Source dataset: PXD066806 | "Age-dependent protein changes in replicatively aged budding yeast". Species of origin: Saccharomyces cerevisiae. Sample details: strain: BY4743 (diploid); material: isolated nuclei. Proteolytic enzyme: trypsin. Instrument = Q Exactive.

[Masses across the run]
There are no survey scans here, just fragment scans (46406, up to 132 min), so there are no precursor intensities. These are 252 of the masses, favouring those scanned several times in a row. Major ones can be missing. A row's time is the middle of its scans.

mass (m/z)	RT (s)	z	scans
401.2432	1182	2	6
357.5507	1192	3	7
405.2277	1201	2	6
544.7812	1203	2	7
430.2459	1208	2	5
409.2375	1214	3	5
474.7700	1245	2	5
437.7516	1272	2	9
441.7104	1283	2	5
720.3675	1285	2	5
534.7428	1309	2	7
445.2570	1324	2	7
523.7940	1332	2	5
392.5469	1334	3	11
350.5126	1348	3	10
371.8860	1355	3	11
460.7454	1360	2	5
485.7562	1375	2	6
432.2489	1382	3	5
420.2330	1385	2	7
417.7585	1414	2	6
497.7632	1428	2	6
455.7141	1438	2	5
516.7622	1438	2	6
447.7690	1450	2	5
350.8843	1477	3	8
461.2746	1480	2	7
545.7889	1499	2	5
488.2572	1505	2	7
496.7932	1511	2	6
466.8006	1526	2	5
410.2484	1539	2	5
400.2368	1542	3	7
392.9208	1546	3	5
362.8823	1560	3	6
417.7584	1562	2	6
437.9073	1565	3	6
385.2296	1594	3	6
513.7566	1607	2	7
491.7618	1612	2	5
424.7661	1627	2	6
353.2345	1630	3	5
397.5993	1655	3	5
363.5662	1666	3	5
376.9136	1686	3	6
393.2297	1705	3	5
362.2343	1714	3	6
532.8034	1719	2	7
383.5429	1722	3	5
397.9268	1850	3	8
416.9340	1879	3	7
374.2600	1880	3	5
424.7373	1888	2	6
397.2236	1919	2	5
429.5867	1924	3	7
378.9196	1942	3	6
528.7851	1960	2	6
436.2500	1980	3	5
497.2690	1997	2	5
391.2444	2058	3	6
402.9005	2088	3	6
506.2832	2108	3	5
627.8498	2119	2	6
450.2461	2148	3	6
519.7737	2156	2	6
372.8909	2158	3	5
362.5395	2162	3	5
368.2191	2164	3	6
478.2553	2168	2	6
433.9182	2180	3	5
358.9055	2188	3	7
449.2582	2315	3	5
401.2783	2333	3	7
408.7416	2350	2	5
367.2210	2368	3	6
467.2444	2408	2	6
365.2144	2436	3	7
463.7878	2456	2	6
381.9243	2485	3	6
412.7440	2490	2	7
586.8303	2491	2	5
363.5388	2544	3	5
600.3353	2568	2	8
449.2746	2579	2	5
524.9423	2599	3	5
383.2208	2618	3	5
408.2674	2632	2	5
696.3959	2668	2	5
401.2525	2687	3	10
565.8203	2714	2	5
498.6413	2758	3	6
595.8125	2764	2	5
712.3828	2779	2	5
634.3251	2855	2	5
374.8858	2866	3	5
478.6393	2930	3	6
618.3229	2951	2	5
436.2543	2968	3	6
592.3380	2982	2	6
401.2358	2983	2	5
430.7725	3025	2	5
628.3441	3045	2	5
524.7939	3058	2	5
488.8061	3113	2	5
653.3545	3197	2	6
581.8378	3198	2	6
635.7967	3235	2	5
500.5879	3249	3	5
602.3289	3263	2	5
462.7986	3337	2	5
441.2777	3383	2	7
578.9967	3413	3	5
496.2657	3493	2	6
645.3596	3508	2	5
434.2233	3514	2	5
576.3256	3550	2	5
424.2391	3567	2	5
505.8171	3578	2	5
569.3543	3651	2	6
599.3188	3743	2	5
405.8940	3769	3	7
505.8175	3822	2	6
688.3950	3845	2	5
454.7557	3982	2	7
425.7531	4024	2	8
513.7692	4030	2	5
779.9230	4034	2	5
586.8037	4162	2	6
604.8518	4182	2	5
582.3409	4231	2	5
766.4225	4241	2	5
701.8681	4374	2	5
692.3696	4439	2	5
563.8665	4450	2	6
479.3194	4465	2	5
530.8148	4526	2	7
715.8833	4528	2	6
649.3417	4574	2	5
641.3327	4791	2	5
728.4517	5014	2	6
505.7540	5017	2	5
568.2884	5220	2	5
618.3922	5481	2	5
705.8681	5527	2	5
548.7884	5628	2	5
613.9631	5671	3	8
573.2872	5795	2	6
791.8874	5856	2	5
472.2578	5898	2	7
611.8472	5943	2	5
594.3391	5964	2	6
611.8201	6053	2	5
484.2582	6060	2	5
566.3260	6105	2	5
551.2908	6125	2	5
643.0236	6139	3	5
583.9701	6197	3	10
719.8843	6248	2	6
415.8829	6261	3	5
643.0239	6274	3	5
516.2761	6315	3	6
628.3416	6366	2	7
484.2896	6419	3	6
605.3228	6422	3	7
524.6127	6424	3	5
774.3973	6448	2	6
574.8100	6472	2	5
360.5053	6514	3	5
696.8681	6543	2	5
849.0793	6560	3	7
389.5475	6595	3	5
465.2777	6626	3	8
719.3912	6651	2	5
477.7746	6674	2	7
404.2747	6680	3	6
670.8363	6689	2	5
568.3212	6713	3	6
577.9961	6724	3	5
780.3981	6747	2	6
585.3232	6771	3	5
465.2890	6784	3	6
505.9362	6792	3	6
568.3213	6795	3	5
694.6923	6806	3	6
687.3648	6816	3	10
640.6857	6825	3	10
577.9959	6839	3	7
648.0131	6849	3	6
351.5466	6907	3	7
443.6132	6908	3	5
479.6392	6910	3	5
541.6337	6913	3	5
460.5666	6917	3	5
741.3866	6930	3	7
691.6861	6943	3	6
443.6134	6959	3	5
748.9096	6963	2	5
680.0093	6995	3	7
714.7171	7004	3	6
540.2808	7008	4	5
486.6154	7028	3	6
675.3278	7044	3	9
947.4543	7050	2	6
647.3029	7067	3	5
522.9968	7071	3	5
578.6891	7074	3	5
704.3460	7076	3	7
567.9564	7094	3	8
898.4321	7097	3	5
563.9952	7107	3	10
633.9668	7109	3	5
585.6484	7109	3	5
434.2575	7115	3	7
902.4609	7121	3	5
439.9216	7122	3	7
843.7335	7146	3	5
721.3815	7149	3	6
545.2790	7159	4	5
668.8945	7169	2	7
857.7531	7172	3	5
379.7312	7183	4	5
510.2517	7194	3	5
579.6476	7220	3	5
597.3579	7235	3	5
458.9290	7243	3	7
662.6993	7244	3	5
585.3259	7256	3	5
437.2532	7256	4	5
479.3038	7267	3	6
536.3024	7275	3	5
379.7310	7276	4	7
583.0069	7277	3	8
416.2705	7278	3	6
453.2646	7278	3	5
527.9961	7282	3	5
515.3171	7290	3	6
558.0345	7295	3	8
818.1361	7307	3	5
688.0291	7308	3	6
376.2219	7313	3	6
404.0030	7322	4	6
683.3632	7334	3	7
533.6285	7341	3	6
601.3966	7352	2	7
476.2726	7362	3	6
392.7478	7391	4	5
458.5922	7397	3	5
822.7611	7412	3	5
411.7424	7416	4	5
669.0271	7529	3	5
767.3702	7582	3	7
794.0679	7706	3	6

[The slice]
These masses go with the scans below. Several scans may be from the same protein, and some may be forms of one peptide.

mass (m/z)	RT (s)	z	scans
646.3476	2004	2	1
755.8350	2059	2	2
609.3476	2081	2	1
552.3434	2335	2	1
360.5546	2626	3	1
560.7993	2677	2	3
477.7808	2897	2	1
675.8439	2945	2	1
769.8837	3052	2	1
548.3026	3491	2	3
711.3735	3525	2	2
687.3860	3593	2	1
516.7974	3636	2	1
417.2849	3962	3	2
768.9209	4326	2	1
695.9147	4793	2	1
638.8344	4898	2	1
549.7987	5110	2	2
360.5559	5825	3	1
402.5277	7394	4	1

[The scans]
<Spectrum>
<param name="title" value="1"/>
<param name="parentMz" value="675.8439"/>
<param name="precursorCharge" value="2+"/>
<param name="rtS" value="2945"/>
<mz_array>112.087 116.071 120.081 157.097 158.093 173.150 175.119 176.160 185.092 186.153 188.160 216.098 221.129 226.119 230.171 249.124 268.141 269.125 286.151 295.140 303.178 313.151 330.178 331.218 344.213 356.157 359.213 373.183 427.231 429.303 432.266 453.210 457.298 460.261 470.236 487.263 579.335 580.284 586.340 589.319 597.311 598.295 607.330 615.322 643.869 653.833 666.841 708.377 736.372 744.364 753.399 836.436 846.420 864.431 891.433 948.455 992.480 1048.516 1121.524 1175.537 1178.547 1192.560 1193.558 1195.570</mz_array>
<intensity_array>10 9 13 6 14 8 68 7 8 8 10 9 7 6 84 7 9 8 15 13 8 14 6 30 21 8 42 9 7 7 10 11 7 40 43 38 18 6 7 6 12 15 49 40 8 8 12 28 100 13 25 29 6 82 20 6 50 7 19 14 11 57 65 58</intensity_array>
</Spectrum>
Peak labels:
175.119  y1 +R
303.178  y2 +Q
487.263  y4 +PS
615.322  y5 +Q
744.364  y6 +E
891.433  y7 +F
992.480  y8 +T
359.213  b1 +(tmt)-E
460.261  b2 +T
607.330  b3 +F
736.372  b4 +E
864.431  b5 +Q
1048.516  b7 +PS
158.093  y1-17
286.151  y2-17
373.183  y3-17
470.236  y4-17
597.311  y5-18
598.295  y5-17
589.319  b3-18
846.420  b5-18
331.218  a1
432.266  a2
579.335  a3
708.377  a4
836.436  a5
666.841  parent-18(2+)
157.097  internal PS-28
185.092  internal PS
216.098  internal SQ
221.129  internal TF-28
226.119  internal QP
249.124  internal TF
295.140  internal QPS-18
313.151  internal QPS
112.087  Imm-R-17
120.081  Imm-F
230.171  whole tag
Proposed sequence: (tmt)-ETFEQPSQR
Est. probability: 0.99
Source protein: Large ribosomal subunit protein eL27A (RPL27A, P0C2H6) (or a close relative)

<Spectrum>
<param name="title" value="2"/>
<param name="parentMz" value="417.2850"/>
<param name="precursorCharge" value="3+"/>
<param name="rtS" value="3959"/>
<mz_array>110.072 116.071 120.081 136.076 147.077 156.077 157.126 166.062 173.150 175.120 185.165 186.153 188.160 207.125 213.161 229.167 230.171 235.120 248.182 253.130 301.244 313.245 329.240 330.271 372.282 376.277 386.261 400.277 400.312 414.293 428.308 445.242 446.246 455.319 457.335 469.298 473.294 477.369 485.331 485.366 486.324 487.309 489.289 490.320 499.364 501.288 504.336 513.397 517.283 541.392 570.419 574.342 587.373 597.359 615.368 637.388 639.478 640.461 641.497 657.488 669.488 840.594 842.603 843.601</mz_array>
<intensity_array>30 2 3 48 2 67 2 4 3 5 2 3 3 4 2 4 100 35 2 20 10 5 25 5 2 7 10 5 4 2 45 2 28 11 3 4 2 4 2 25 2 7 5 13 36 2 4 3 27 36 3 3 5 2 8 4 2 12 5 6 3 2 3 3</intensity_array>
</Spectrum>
Peak labels:
156.077  y1 +H
253.130  y2 +P
329.240  b1 +(tmt)-V
428.308  b2 +V
541.392  b3 +I
640.461  b4 +V
499.364  b5(2+) +K(tmt)
235.120  y2-18
301.244  a1
400.312  a2
513.397  a3
570.419  internal IVK(tmt)
669.488  internal VIVK(tmt)
110.072  Imm-H
230.171  whole tag
Proposed sequence: (tmt)-VVIVK(tmt)PH
Est. probability: 0.99
Source protein: Large ribosomal subunit protein eL27A (RPL27A, P0C2H6) (or a close relative)

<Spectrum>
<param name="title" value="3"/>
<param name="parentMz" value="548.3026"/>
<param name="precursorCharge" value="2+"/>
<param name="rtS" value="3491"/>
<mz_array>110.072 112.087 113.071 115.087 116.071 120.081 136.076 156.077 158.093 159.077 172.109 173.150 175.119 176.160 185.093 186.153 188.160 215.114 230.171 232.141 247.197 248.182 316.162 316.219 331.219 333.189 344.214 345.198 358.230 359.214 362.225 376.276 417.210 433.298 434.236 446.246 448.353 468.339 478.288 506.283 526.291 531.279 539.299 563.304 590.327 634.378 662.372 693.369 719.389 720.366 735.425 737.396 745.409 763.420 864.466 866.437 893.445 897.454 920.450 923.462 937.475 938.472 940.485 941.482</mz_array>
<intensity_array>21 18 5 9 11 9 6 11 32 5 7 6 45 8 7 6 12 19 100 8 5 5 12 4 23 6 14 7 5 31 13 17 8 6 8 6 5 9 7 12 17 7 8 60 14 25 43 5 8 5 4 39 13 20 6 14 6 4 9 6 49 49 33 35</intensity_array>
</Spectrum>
Peak labels:
175.119  y1 +R
232.141  y2 +G
333.189  y3 +T
434.236  y4 +T
590.327  y6 +GV
737.396  y7 +F
359.214  b1 +(tmt)-E
506.283  b2 +F
563.304  b3 +G
662.372  b4 +V
763.420  b5 +T
864.466  b6 +T
158.093  y1-17
215.114  y2-17
316.162  y3-17
417.210  y4-17
719.389  y7-18
720.366  y7-17
745.409  b5-18
331.219  a1
478.288  a2
634.378  a4
735.425  a5
539.299  parent-18(2+)
159.077  internal TG
112.087  Imm-R-17
120.081  Imm-F
230.171  whole tag
Proposed sequence: (tmt)-EFGVTTGR
Est. probability: 0.99
Source protein: Adenylosuccinate synthetase (ADE12, P80210)

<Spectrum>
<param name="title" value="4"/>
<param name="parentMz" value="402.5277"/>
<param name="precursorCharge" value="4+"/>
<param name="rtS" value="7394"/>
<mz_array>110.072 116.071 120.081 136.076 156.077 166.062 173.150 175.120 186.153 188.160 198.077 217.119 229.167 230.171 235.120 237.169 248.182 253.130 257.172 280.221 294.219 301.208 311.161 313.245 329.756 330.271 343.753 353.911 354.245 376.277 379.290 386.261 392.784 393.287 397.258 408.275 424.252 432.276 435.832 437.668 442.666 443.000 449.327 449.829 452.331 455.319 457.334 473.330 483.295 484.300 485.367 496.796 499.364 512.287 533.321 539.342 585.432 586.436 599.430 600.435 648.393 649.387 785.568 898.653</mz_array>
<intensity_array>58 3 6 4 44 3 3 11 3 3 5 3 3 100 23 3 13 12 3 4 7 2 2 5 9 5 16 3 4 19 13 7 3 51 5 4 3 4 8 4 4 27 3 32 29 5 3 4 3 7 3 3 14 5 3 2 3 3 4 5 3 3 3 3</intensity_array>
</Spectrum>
Against scan 2, this peptide measures about 357.25 Da heavier. Recurring here: scan 2's y1 and y2. Moved by the same mass: that scan's b2 to 785.568 (b3 here), b3 to 898.653 (b4 here).
Peak labels:
156.077  y1 +H
253.130  y2 +P
294.219  b1(2+) +(tmt)-K(tmt)
343.753  b2(2+) +V
785.568  b3 +V
393.287  b3(2+)
898.653  b4 +I
449.829  b4(2+)
499.364  b5(2+) +V
452.331  b6(3+) +K(tmt)
235.120  y2-18
455.319  internal K(tmt)P
457.334  internal VK(tmt)
110.072  Imm-H
230.171  whole tag
Proposed sequence: (tmt)-K(tmt)VVIVK(tmt)PH
Est. probability: 0.99
Source protein: Large ribosomal subunit protein eL27A (RPL27A, P0C2H6) (or a close relative)

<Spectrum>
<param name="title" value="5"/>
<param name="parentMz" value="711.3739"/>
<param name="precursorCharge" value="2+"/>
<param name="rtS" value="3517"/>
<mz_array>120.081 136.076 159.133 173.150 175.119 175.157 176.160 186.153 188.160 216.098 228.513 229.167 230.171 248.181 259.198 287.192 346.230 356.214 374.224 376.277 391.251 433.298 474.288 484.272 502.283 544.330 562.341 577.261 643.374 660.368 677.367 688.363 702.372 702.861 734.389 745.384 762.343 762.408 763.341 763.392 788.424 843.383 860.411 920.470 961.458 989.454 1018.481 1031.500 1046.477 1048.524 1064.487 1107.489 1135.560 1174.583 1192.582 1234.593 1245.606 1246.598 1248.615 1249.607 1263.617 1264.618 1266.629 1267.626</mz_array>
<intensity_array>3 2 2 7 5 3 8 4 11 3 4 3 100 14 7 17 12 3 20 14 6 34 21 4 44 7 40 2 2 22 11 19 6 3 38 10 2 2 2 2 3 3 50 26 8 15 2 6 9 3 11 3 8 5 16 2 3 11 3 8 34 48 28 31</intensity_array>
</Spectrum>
Peak labels:
376.277  y1 +K(tmt)
433.298  y2 +G
562.341  y3 +E
677.367  y4 +D
734.389  y5 +G
920.470  y6 +W
1048.524  y7 +Q
1135.560  y8 +S
287.192  b1 +(tmt)-G
374.224  b2 +S
502.283  b3 +Q
688.363  b4 +W
745.384  b5 +G
860.411  b6 +D
989.454  b7 +E
1046.477  b8 +G
544.330  y3-18
1031.500  y7-17
356.214  b2-18
484.272  b3-18
843.383  b6-17
259.198  a1
346.230  a2
474.288  a3
660.368  a4
961.458  a7
1018.481  a8
702.372  parent-18(2+)
702.861  parent-17(2+)
216.098  internal SQ
230.171  whole tag
Proposed sequence: (tmt)-GSQWGDEGK(tmt)
Est. probability: 0.99
Source protein: Adenylosuccinate synthetase (ADE12, P80210)

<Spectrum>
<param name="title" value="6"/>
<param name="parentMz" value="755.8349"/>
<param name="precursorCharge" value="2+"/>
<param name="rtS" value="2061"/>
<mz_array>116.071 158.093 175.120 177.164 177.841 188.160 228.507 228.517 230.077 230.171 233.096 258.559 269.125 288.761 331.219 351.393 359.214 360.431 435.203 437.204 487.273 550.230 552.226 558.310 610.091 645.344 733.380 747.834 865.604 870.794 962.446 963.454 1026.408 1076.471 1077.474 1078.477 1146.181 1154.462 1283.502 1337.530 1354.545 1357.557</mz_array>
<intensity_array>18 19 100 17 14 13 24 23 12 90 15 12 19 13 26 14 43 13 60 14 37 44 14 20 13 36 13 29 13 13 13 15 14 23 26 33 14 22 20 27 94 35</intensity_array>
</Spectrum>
Peak labels:
175.120  y1 +R
435.203  y3 +ME
550.230  y4 +D
359.214  b1 +(tmt)-E
487.273  b2 +Q
558.310  b3 +A
645.344  b4 +S
1076.471  b8
158.093  y1-17
331.219  a1
230.171  whole tag
1077.474  b8 isotope
1078.477  b8 2nd isotope
Proposed sequence: (tmt)-EQASSNDDMER
Est. probability: 0.99
Source protein: Trehalose-phosphatase (TPS2, P31688)

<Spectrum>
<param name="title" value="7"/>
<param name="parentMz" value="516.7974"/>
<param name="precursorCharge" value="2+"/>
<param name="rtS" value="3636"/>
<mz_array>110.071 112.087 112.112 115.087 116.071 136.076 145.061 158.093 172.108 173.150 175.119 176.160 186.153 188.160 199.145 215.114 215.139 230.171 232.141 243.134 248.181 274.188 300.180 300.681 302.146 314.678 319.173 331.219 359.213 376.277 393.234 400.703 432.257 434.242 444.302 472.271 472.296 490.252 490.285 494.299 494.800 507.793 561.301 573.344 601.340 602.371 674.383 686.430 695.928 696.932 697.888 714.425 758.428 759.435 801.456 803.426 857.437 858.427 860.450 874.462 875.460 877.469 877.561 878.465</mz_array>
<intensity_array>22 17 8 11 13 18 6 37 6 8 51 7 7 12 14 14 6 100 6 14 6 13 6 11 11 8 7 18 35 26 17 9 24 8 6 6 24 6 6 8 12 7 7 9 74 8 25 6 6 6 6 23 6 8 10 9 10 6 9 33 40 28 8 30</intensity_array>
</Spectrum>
Peak labels:
175.119  y1 +R
232.141  y2 +G
319.173  y3 +S
432.257  y4 +L
561.301  y5 +E
674.383  y6 +L
359.213  b1 +(tmt)-E
472.296  b2 +L
601.340  b3 +E
714.425  b4 +L
801.456  b5 +S
158.093  y1-17
215.114  y2-17
302.146  y3-17
331.219  a1
444.302  a2
573.344  a3
686.430  a4
507.793  parent-18(2+)
112.087  Imm-R-17
230.171  whole tag
Proposed sequence: (tmt)-ELELSGR
Est. probability: 0.99
Source protein: Adenylosuccinate synthetase (ADE12, P80210)

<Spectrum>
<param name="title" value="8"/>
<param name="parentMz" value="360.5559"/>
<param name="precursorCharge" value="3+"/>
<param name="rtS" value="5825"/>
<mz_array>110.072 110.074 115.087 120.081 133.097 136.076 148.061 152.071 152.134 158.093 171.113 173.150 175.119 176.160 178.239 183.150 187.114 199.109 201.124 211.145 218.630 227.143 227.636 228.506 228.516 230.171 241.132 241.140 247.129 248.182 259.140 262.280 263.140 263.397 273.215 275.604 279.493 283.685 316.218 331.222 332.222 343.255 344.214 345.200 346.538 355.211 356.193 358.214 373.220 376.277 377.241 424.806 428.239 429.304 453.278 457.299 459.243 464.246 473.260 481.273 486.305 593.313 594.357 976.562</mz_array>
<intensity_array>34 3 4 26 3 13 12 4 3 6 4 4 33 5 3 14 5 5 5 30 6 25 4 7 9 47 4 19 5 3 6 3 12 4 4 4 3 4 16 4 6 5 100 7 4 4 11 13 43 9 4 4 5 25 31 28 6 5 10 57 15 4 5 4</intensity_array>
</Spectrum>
Peak labels:
175.119  y1 +R
373.220  y3 +PT
187.114  y3(2+)
486.305  y4 +L
344.214  b1 +(tmt)-N
481.273  b2 +H
241.140  b2(2+)
594.357  b3 +L
453.278  b6(2+) +LPT
158.093  y1-17
259.140  y2-17
355.211  y3-18
356.193  y3-17
464.246  b2-17
316.218  a1
171.113  internal PT-28
183.150  internal LP-28
199.109  internal PT
211.145  internal LP
110.072  Imm-H
230.171  whole tag
Proposed sequence: (tmt)-NHLLPTR
Est. probability: 0.95
Source protein: Large ribosomal subunit protein eL27A (RPL27A, P0C2H6) (or a close relative)

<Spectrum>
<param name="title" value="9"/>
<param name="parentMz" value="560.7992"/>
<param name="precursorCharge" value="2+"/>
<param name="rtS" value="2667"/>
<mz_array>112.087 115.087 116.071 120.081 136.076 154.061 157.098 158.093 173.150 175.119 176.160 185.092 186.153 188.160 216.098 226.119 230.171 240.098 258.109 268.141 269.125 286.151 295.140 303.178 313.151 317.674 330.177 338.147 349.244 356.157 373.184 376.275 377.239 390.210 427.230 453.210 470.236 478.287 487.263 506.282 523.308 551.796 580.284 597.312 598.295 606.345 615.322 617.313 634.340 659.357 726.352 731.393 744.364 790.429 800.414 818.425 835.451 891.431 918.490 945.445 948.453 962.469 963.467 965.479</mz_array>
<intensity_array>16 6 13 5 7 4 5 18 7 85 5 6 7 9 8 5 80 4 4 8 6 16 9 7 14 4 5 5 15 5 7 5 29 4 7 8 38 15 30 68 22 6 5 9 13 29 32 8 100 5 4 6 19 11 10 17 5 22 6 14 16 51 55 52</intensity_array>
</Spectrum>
Against scan 1, this peptide measures about 230.09 Da lighter. The peaks in common include that scan's y1, y2, y4, y5 and y6. Moved by the same mass: scan 1's b3 to 377.239 (b1 here), b4 to 506.282 (b2 here), b5 to 634.340 (b3 here), b7 to 818.425 (b5 here).
Peak labels:
175.119  y1 +R
303.178  y2 +Q
390.210  y3 +S
487.263  y4 +P
615.322  y5 +Q
744.364  y6 +E
377.239  b1 +(tmt)-F
506.282  b2 +E
634.340  b3 +Q
731.393  b4 +P
818.425  b5 +S
158.093  y1-17
286.151  y2-17
373.184  y3-17
470.236  y4-17
597.312  y5-18
598.295  y5-17
726.352  y6-18
617.313  b3-17
800.414  b5-18
349.244  a1
478.287  a2
606.345  a3
790.429  a5
551.796  parent-18(2+)
157.098  internal PS-28
185.092  internal PS
216.098  internal SQ
226.119  internal QP
240.098  internal EQ-18
258.109  internal EQ
295.140  internal QPS-18
313.151  internal QPS
112.087  Imm-R-17
120.081  Imm-F
230.171  whole tag
Proposed sequence: (tmt)-FEQPSQR
Est. probability: 0.99
Source protein: Large ribosomal subunit protein eL27A (RPL27A, P0C2H6) (or a close relative)

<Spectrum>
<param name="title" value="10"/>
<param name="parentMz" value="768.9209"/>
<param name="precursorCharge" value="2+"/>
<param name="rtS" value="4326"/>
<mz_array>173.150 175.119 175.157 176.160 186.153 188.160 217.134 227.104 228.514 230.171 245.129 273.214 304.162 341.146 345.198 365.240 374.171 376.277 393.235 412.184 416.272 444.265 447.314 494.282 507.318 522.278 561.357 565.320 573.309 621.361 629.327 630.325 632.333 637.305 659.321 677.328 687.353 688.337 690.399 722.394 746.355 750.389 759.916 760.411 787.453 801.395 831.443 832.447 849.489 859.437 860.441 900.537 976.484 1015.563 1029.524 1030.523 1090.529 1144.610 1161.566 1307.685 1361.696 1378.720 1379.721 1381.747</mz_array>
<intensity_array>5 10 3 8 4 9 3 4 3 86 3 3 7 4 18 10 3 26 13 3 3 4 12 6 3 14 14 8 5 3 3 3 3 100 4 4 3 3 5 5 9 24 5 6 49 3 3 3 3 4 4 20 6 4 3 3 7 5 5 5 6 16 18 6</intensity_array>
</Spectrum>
Peak labels:
376.277  y1 +K(tmt)
447.314  y2 +A
561.357  y3 +N
690.399  y4 +E
787.453  y5 +P
900.537  y6 +L
1015.563  y7 +D
1144.610  y8 +E
393.235  b1 +(tmt)-Y
522.278  b2 +E
637.305  b3 +D
750.389  b4 +L
976.484  b6 +PE
1090.529  b7 +N
1161.566  b8 +A
365.240  a1
494.282  a2
722.394  a4
759.916  parent-18(2+)
760.411  parent-17(2+)
227.104  internal PE
341.146  internal PEN
412.184  internal PENA
230.171  whole tag
Proposed sequence: (tmt)-YEDLPENAK(tmt)
Est. probability: 0.99
Source protein: Adenylosuccinate synthetase (ADE12, P80210)

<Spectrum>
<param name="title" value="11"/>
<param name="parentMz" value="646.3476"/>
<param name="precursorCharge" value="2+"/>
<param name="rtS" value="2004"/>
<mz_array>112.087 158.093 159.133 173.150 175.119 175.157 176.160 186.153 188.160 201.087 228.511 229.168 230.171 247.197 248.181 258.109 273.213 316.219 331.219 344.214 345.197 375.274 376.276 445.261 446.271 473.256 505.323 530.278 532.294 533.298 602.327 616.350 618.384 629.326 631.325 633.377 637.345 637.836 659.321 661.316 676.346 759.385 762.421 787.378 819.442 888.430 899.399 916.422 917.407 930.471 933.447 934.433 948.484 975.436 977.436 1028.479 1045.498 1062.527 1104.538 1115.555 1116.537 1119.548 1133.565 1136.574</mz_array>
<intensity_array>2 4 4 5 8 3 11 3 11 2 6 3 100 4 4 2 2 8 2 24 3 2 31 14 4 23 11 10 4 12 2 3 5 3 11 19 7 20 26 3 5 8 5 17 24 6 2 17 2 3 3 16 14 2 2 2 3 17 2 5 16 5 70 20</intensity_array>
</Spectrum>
Peak labels:
376.276  y1 +K(tmt)
505.323  y2 +E
633.377  y3 +Q
762.421  y4 +E
819.442  y5 +G
948.484  y6 +E
344.214  b1 +(tmt)-N
473.256  b2 +E
530.278  b3 +G
659.321  b4 +E
787.378  b5 +Q
916.422  b6 +E
616.350  y3-17
930.471  y6-18
899.399  b6-17
316.219  a1
445.261  a2
631.325  a4
759.385  a5
888.430  a6
637.345  parent-18(2+)
637.836  parent-17(2+)
258.109  internal EQ
230.171  whole tag
Proposed sequence: (tmt)-NEGEQEK(tmt)
Est. probability: 0.99
Source protein: Trehalose-phosphatase (TPS2, P31688)

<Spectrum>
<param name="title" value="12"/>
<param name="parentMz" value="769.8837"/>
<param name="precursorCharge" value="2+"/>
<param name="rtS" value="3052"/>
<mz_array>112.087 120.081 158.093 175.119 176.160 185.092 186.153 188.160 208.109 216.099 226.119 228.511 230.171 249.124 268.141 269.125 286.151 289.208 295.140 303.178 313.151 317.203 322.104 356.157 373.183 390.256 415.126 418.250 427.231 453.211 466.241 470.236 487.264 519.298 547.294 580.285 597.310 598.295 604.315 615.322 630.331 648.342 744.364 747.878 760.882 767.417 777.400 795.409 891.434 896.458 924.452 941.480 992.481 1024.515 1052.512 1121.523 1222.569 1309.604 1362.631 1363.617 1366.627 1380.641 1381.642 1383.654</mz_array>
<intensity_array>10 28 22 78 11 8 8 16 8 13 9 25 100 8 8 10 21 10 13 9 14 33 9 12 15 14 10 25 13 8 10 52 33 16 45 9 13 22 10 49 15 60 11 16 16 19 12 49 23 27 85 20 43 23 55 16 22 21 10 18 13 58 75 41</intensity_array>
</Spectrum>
Against scan 1, the neutral mass is about 188.08 Da heavier. Shared peaks include that scan's y1, y2, y4, y5, y6, y7 and y8. Shifted by that mass: that scan's b1 to 547.294 (b3 here), b2 to 648.342 (b4 here), b3 to 795.409 (b5 here), b4 to 924.452 (b6 here), b5 to 1052.512 (b7 here).
Peak labels:
175.119  y1 +R
303.178  y2 +Q
487.264  y4 +PS
615.322  y5 +Q
744.364  y6 +E
891.434  y7 +F
992.481  y8 +T
1121.523  y9 +E
1222.569  y10 +T
317.203  b1 +(tmt)-S
418.250  b2 +T
547.294  b3 +E
648.342  b4 +T
795.409  b5 +F
924.452  b6 +E
1052.512  b7 +Q
158.093  y1-17
286.151  y2-17
373.183  y3-17
470.236  y4-17
597.310  y5-18
598.295  y5-17
630.331  b4-18
777.400  b5-18
289.208  a1
390.256  a2
519.298  a3
767.417  a5
896.458  a6
1024.515  a7
760.882  parent-18(2+)
185.092  internal PS
216.099  internal SQ
226.119  internal QP
249.124  internal TF
295.140  internal QPS-18
313.151  internal QPS
112.087  Imm-R-17
120.081  Imm-F
230.171  whole tag
Proposed sequence: (tmt)-STETFEQPSQR
Est. probability: 0.99
Source protein: Large ribosomal subunit protein eL27A (RPL27A, P0C2H6) (or a close relative)

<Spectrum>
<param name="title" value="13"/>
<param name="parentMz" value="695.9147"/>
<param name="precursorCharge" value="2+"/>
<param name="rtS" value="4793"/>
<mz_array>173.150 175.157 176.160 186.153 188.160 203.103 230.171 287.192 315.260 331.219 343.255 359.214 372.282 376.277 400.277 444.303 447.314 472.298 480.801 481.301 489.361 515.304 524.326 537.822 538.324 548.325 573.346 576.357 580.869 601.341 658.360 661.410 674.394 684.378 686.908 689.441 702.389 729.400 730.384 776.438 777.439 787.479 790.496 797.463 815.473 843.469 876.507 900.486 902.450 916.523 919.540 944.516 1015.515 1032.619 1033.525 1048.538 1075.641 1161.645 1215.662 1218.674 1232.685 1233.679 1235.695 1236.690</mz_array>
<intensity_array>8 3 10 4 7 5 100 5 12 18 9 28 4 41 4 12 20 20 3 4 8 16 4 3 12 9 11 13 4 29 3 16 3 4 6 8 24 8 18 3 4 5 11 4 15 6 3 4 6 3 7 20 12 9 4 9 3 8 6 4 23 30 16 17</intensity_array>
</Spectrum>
Peak labels:
376.277  y1 +K(tmt)
447.314  y2 +A
576.357  y3 +E
689.441  y4 +L
790.496  y5 +T
919.540  y6 +E
1032.619  y7 +L
359.214  b1 +(tmt)-E
472.298  b2 +L
601.341  b3 +E
702.389  b4 +T
815.473  b5 +L
944.516  b6 +E
684.378  b4-18
797.463  b5-18
331.219  a1
444.303  a2
573.346  a3
674.394  a4
787.479  a5
916.523  a6
686.908  parent-18(2+)
230.171  whole tag
Proposed sequence: (tmt)-ELETLEAK(tmt)
Est. probability: 0.99
Source protein: Adenylosuccinate synthetase (ADE12, P80210)

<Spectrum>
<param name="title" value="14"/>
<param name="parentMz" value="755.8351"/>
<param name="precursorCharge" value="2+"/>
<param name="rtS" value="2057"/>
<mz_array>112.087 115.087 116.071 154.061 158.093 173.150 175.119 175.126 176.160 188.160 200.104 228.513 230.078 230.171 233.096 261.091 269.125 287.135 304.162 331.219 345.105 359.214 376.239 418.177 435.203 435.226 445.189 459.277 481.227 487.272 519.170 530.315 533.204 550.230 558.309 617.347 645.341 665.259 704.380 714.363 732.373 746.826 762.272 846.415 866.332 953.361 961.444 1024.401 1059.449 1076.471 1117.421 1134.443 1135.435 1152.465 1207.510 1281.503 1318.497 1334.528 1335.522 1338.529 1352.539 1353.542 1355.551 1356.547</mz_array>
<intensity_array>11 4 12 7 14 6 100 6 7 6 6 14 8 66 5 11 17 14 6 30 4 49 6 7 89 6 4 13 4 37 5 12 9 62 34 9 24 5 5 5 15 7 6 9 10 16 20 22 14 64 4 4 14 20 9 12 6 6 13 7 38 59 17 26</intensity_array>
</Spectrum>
Same precursor as scan 6 and at about the same time. The peaks in common include that scan's b1, b2, b3, b4, b8, y1, y3 and y4.
Peak labels:
175.119  y1 +R
304.162  y2 +E
435.203  y3 +M
550.230  y4 +D
665.259  y5 +D
866.332  y7 +SN
953.361  y8 +S
1024.401  y9 +A
1152.465  y10 +Q
359.214  b1 +(tmt)-E
487.272  b2 +Q
558.309  b3 +A
645.341  b4 +S
732.373  b5 +S
846.415  b6 +N
961.444  b7 +D
1076.471  b8 +D
1207.510  b9 +M
158.093  y1-17
287.135  y2-17
418.177  y3-17
533.204  y4-17
762.272  y6-17
1134.443  y10-18
1135.435  y10-17
714.363  b5-18
1059.449  b8-17
331.219  a1
459.277  a2
530.315  a3
617.347  a4
704.380  a5
746.826  parent-18(2+)
200.104  internal QA
230.078  internal ND
233.096  internal ME-28
261.091  internal ME
345.105  internal NDD
112.087  Imm-R-17
230.171  whole tag
Proposed sequence: (tmt)-EQASSNDDMER
Est. probability: 0.99
Source protein: Trehalose-phosphatase (TPS2, P31688)

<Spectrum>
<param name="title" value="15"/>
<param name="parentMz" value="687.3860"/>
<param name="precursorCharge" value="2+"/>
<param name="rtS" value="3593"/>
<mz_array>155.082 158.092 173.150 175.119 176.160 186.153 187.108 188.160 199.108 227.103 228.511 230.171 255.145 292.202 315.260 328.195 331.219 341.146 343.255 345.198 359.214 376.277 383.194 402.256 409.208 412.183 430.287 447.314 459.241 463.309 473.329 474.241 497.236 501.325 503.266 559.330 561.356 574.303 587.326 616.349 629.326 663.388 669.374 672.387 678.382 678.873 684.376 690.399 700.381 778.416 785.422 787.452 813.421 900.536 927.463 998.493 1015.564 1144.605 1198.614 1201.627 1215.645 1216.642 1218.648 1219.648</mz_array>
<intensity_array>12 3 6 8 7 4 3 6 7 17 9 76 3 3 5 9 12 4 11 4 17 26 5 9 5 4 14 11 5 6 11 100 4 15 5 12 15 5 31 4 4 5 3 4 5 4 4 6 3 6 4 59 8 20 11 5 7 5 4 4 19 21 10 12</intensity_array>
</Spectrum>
Against scan 10, this peptide measures about 163.07 Da lighter. The peaks in common include scan 10's y1, y2, y3, y4, y5, y6 and y7. Shifted by that mass: scan 10's b2 to 359.214 (b1 here), b3 to 474.241 (b2 here), b4 to 587.326 (b3 here), b6 to 813.421 (b5 here), b7 to 927.463 (b6 here).
Peak labels:
376.277  y1 +K(tmt)
447.314  y2 +A
561.356  y3 +N
690.399  y4 +E
787.452  y5 +P
900.536  y6 +L
1015.564  y7 +D
359.214  b1 +(tmt)-E
474.241  b2 +D
587.326  b3 +L
684.376  b4 +P
813.421  b5 +E
927.463  b6 +N
998.493  b7 +A
430.287  y2-17
672.387  y4-18
331.219  a1
559.330  a3
785.422  a5
678.382  parent-18(2+)
678.873  parent-17(2+)
199.108  internal PE-28
227.103  internal PE
341.146  internal PEN
412.183  internal PENA
230.171  whole tag
Proposed sequence: (tmt)-EDLPENAK(tmt)
Est. probability: 0.99
Source protein: Adenylosuccinate synthetase (ADE12, P80210)

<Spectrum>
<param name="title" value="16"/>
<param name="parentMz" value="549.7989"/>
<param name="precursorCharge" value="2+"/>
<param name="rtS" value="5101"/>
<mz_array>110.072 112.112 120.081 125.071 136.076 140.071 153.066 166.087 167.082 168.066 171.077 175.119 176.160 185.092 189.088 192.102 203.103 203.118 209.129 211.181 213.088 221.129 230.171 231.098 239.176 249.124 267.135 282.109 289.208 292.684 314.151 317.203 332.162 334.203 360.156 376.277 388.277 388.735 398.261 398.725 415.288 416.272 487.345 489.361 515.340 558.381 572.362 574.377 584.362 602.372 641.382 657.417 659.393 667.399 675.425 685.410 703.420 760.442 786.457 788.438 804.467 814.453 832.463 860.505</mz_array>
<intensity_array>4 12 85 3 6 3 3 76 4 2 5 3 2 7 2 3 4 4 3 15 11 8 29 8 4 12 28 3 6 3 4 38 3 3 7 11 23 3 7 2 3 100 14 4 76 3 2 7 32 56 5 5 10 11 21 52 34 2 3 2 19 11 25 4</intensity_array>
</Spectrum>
Peak labels:
166.087  y1 +F
267.135  y2 +T
317.203  b1 +(tmt)-S
416.272  b2 +V
515.340  b3 +V
602.372  b4 +S
703.420  b5 +T
832.463  b6 +E
249.124  y2-18
398.261  b2-18
584.362  b4-18
685.410  b5-18
814.453  b6-18
289.208  a1
388.277  a2
487.345  a3
574.377  a4
675.425  a5
804.467  a6
171.077  internal ST-18
189.088  internal ST
203.103  internal TE-28
213.088  internal TE-18
231.098  internal TE
120.081  Imm-F
230.171  whole tag
Proposed sequence: (tmt)-SVVSTETF
Est. probability: 0.99
Source protein: Large ribosomal subunit protein eL27A (RPL27A, P0C2H6) (or a close relative)

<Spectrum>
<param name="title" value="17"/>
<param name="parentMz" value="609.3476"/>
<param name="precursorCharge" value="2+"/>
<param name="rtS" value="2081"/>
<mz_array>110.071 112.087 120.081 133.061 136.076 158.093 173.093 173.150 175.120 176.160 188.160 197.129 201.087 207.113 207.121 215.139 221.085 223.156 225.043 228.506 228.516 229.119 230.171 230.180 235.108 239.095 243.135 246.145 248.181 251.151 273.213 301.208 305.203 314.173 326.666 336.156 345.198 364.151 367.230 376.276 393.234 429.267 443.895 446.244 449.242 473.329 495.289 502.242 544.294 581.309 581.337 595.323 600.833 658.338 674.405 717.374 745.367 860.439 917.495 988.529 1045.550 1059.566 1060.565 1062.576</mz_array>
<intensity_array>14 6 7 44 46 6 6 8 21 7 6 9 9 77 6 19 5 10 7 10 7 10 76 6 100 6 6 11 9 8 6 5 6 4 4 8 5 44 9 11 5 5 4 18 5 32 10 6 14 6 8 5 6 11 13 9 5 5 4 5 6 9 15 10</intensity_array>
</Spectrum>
Peak labels:
376.276  y1 +K(tmt)
473.329  y2 +P
674.405  y4 +NS
917.495  y6 +QD
301.208  b1 +(tmt)-A
429.267  b2 +Q
544.294  b3 +D
658.338  b4 +N
745.367  b5 +S
273.213  a1
717.374  a5
600.833  parent-17(2+)
230.171  whole tag
Proposed sequence: (tmt)-AQDNSPK(tmt)
Est. probability: 0.70
Alternative assignments: something unlisted [0.30]
Source protein: Trehalose-phosphatase (TPS2, P31688), if the peptide is right

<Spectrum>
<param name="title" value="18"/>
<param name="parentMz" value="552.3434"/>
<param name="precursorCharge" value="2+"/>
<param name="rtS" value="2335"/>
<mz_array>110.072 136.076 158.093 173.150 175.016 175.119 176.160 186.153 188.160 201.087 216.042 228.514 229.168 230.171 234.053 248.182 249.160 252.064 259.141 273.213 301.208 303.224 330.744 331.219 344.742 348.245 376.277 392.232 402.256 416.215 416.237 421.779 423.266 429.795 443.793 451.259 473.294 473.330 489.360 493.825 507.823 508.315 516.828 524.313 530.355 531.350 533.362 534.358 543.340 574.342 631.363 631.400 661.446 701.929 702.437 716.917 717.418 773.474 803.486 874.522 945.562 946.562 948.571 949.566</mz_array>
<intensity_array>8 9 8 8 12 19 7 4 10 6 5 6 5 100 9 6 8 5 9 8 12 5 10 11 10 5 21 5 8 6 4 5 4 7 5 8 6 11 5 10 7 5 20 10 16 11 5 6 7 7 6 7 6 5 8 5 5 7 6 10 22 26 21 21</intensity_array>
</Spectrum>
Peak labels:
376.277  y1 +K(tmt)
473.330  y2 +P
530.355  y3 +G
631.400  y4 +T
702.437  y5 +A
803.486  y6 +T
301.208  b1 +(tmt)-A
402.256  b2 +T
473.294  b3 +A
574.342  b4 +T
631.363  b5 +G
273.213  a1
543.340  parent-18(2+)
230.171  whole tag
Proposed sequence: (tmt)-ATATGPK(tmt)
Est. probability: 0.85
Alternative assignments: something unlisted [0.15]
Source protein: Proteasome subunit alpha type-1 (SCL1, P21243)

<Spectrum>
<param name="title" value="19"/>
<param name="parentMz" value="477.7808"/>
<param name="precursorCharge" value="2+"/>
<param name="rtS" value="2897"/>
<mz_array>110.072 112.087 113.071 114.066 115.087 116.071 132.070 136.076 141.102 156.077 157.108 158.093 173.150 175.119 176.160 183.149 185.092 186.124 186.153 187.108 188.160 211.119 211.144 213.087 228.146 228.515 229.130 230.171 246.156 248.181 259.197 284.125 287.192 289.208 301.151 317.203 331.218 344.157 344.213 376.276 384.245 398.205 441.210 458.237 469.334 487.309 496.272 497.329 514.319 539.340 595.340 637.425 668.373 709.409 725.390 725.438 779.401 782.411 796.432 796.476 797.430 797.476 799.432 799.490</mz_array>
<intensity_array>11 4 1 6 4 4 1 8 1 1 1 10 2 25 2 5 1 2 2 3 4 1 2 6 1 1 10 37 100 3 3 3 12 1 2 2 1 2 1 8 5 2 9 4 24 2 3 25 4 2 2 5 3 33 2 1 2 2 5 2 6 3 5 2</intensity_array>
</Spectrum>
Peak labels:
175.119  y1 +R
246.156  y2 +A
458.237  y4 +PD
668.373  y6 +PI
287.192  b1 +(tmt)-G
384.245  b2 +P
497.329  b3 +I
709.409  b5 +PD
157.108  y1-18
158.093  y1-17
228.146  y2-18
229.130  y2-17
344.157  y3-17
441.210  y4-17
259.197  a1
469.334  a3
183.149  internal PI-28
185.092  internal PD-28
211.144  internal PI
213.087  internal PD
284.125  internal PDA
112.087  Imm-R-17
230.171  whole tag
Proposed sequence: (tmt)-GPIPDAR
Est. probability: 0.95
Source protein: Proteasome subunit alpha type-1 (SCL1, P21243)

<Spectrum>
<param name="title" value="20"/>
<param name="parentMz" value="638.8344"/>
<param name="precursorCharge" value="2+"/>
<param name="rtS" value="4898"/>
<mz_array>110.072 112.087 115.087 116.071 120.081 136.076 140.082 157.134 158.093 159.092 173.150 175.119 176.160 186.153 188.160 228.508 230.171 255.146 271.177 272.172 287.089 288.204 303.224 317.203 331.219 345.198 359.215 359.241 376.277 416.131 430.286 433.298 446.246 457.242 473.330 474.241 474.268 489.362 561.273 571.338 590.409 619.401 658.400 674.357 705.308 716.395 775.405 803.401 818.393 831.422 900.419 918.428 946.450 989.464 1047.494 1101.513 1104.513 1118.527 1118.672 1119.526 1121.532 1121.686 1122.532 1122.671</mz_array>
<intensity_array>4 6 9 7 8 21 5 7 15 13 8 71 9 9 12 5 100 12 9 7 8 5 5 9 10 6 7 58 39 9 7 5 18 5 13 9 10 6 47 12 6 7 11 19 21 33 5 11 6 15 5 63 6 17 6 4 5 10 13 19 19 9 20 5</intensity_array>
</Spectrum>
Peak labels:
175.119  y1 +R
288.204  y2 +L
359.241  y3 +A
474.268  y4 +D
716.395  y6 +LE
831.422  y7 +D
946.450  y8 +D
331.219  b1 +(tmt)-T
446.246  b2 +D
561.273  b3 +D
674.357  b4 +L
803.401  b5 +E
918.428  b6 +D
989.464  b7 +A
158.093  y1-17
271.177  y2-17
457.242  y4-17
900.419  b6-18
303.224  a1
775.405  a5
112.087  Imm-R-17
230.171  whole tag
Proposed sequence: (tmt)-TDDLEDALR
Est. probability: 0.99
Source protein: Translation initiation factor eIF2B subunit alpha (GCN3, P14741)

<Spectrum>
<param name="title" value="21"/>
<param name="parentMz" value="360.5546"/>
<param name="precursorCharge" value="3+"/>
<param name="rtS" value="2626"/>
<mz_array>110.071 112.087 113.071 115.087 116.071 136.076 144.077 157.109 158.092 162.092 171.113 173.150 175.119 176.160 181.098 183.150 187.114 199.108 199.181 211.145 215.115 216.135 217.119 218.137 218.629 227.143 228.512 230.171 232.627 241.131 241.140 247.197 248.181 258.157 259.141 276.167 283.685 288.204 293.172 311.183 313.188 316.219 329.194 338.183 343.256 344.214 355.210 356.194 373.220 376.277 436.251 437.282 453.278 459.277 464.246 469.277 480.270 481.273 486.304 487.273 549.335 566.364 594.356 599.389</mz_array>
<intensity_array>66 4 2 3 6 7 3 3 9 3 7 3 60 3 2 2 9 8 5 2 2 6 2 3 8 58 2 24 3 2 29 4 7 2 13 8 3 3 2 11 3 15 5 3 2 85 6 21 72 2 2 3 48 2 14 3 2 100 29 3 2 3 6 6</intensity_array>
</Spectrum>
The same precursor as scan 8, but 53 min earlier. Shared peaks include that scan's b2, b2(2+), b3, b6(2+), y1, y3, y3(2+) and y4.
Peak labels:
175.119  y1 +R
276.167  y2 +T
373.220  y3 +P
187.114  y3(2+)
486.304  y4 +L
599.389  y5 +L
344.214  b1 +(tmt)-N
481.273  b2 +H
241.140  b2(2+)
594.356  b3 +L
453.278  b6(2+) +LPT
157.109  y1-18
158.092  y1-17
258.157  y2-18
259.141  y2-17
355.210  y3-18
356.194  y3-17
469.277  y4-17
464.246  b2-17
232.627  b2-17(2+)
316.219  a1
566.364  a3
171.113  internal PT-28
181.098  internal PT-18
183.150  internal LP-28
199.108  internal PT
211.145  internal LP
110.071  Imm-H
112.087  Imm-R-17
230.171  whole tag
Proposed sequence: (tmt)-NHLLPTR
Est. probability: 0.99
Source protein: Large ribosomal subunit protein eL27A (RPL27A, P0C2H6) (or a close relative)

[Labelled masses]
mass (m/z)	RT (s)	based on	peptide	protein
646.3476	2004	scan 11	(tmt)-NEGEQEK(tmt)	TPS2
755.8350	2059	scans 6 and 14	(tmt)-EQASSNDDMER	TPS2
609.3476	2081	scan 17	(tmt)-AQDNSPK(tmt) (uncertain)	TPS2, if the peptide is right
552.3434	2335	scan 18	(tmt)-ATATGPK(tmt)	SCL1
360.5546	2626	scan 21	(tmt)-NHLLPTR	RPL27A (or a close relative)
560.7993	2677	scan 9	(tmt)-FEQPSQR	RPL27A (or a close relative)
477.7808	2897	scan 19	(tmt)-GPIPDAR	SCL1
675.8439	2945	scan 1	(tmt)-ETFEQPSQR	RPL27A (or a close relative)
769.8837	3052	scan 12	(tmt)-STETFEQPSQR	RPL27A (or a close relative)
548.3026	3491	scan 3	(tmt)-EFGVTTGR	ADE12
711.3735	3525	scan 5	(tmt)-GSQWGDEGK(tmt)	ADE12
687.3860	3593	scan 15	(tmt)-EDLPENAK(tmt)	ADE12
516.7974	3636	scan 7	(tmt)-ELELSGR	ADE12
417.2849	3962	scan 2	(tmt)-VVIVK(tmt)PH	RPL27A (or a close relative)
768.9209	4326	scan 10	(tmt)-YEDLPENAK(tmt)	ADE12
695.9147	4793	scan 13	(tmt)-ELETLEAK(tmt)	ADE12
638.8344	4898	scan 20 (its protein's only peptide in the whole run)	(tmt)-TDDLEDALR	GCN3 (rests on one peptide)
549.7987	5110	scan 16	(tmt)-SVVSTETF	RPL27A (or a close relative)
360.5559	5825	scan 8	(tmt)-NHLLPTR	RPL27A (or a close relative)
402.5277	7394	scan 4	(tmt)-K(tmt)VVIVK(tmt)PH	RPL27A (or a close relative)

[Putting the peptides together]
- Scans 1, 2, 4, 8, 9, 12, 16 and 21: 7 peptides of Large ribosomal subunit protein eL27A (RPL27A, P0C2H6). These scans cover residues 22-29, 78-84 and 94-107 of its 136 residues. Each could also come from a close relative.
- Scans 3, 5, 7, 10, 13 and 15: 6 peptides of Adenylosuccinate synthetase (ADE12, P80210). These scans cover residues 7-15, 81-88, 118-124, 302-309 and 393-401 of its 433 residues.
- Scans 6, 11 and 14: 2 peptides of Trehalose-phosphatase (TPS2, P31688). These scans cover residues 167-173 and 541-551 of its 896 residues. Scan 17 may belong here too.
- Scans 18 and 19: 2 peptides of Proteasome subunit alpha type-1 (SCL1, P21243). These scans cover residues 85-91 and 168-174 of its 252 residues.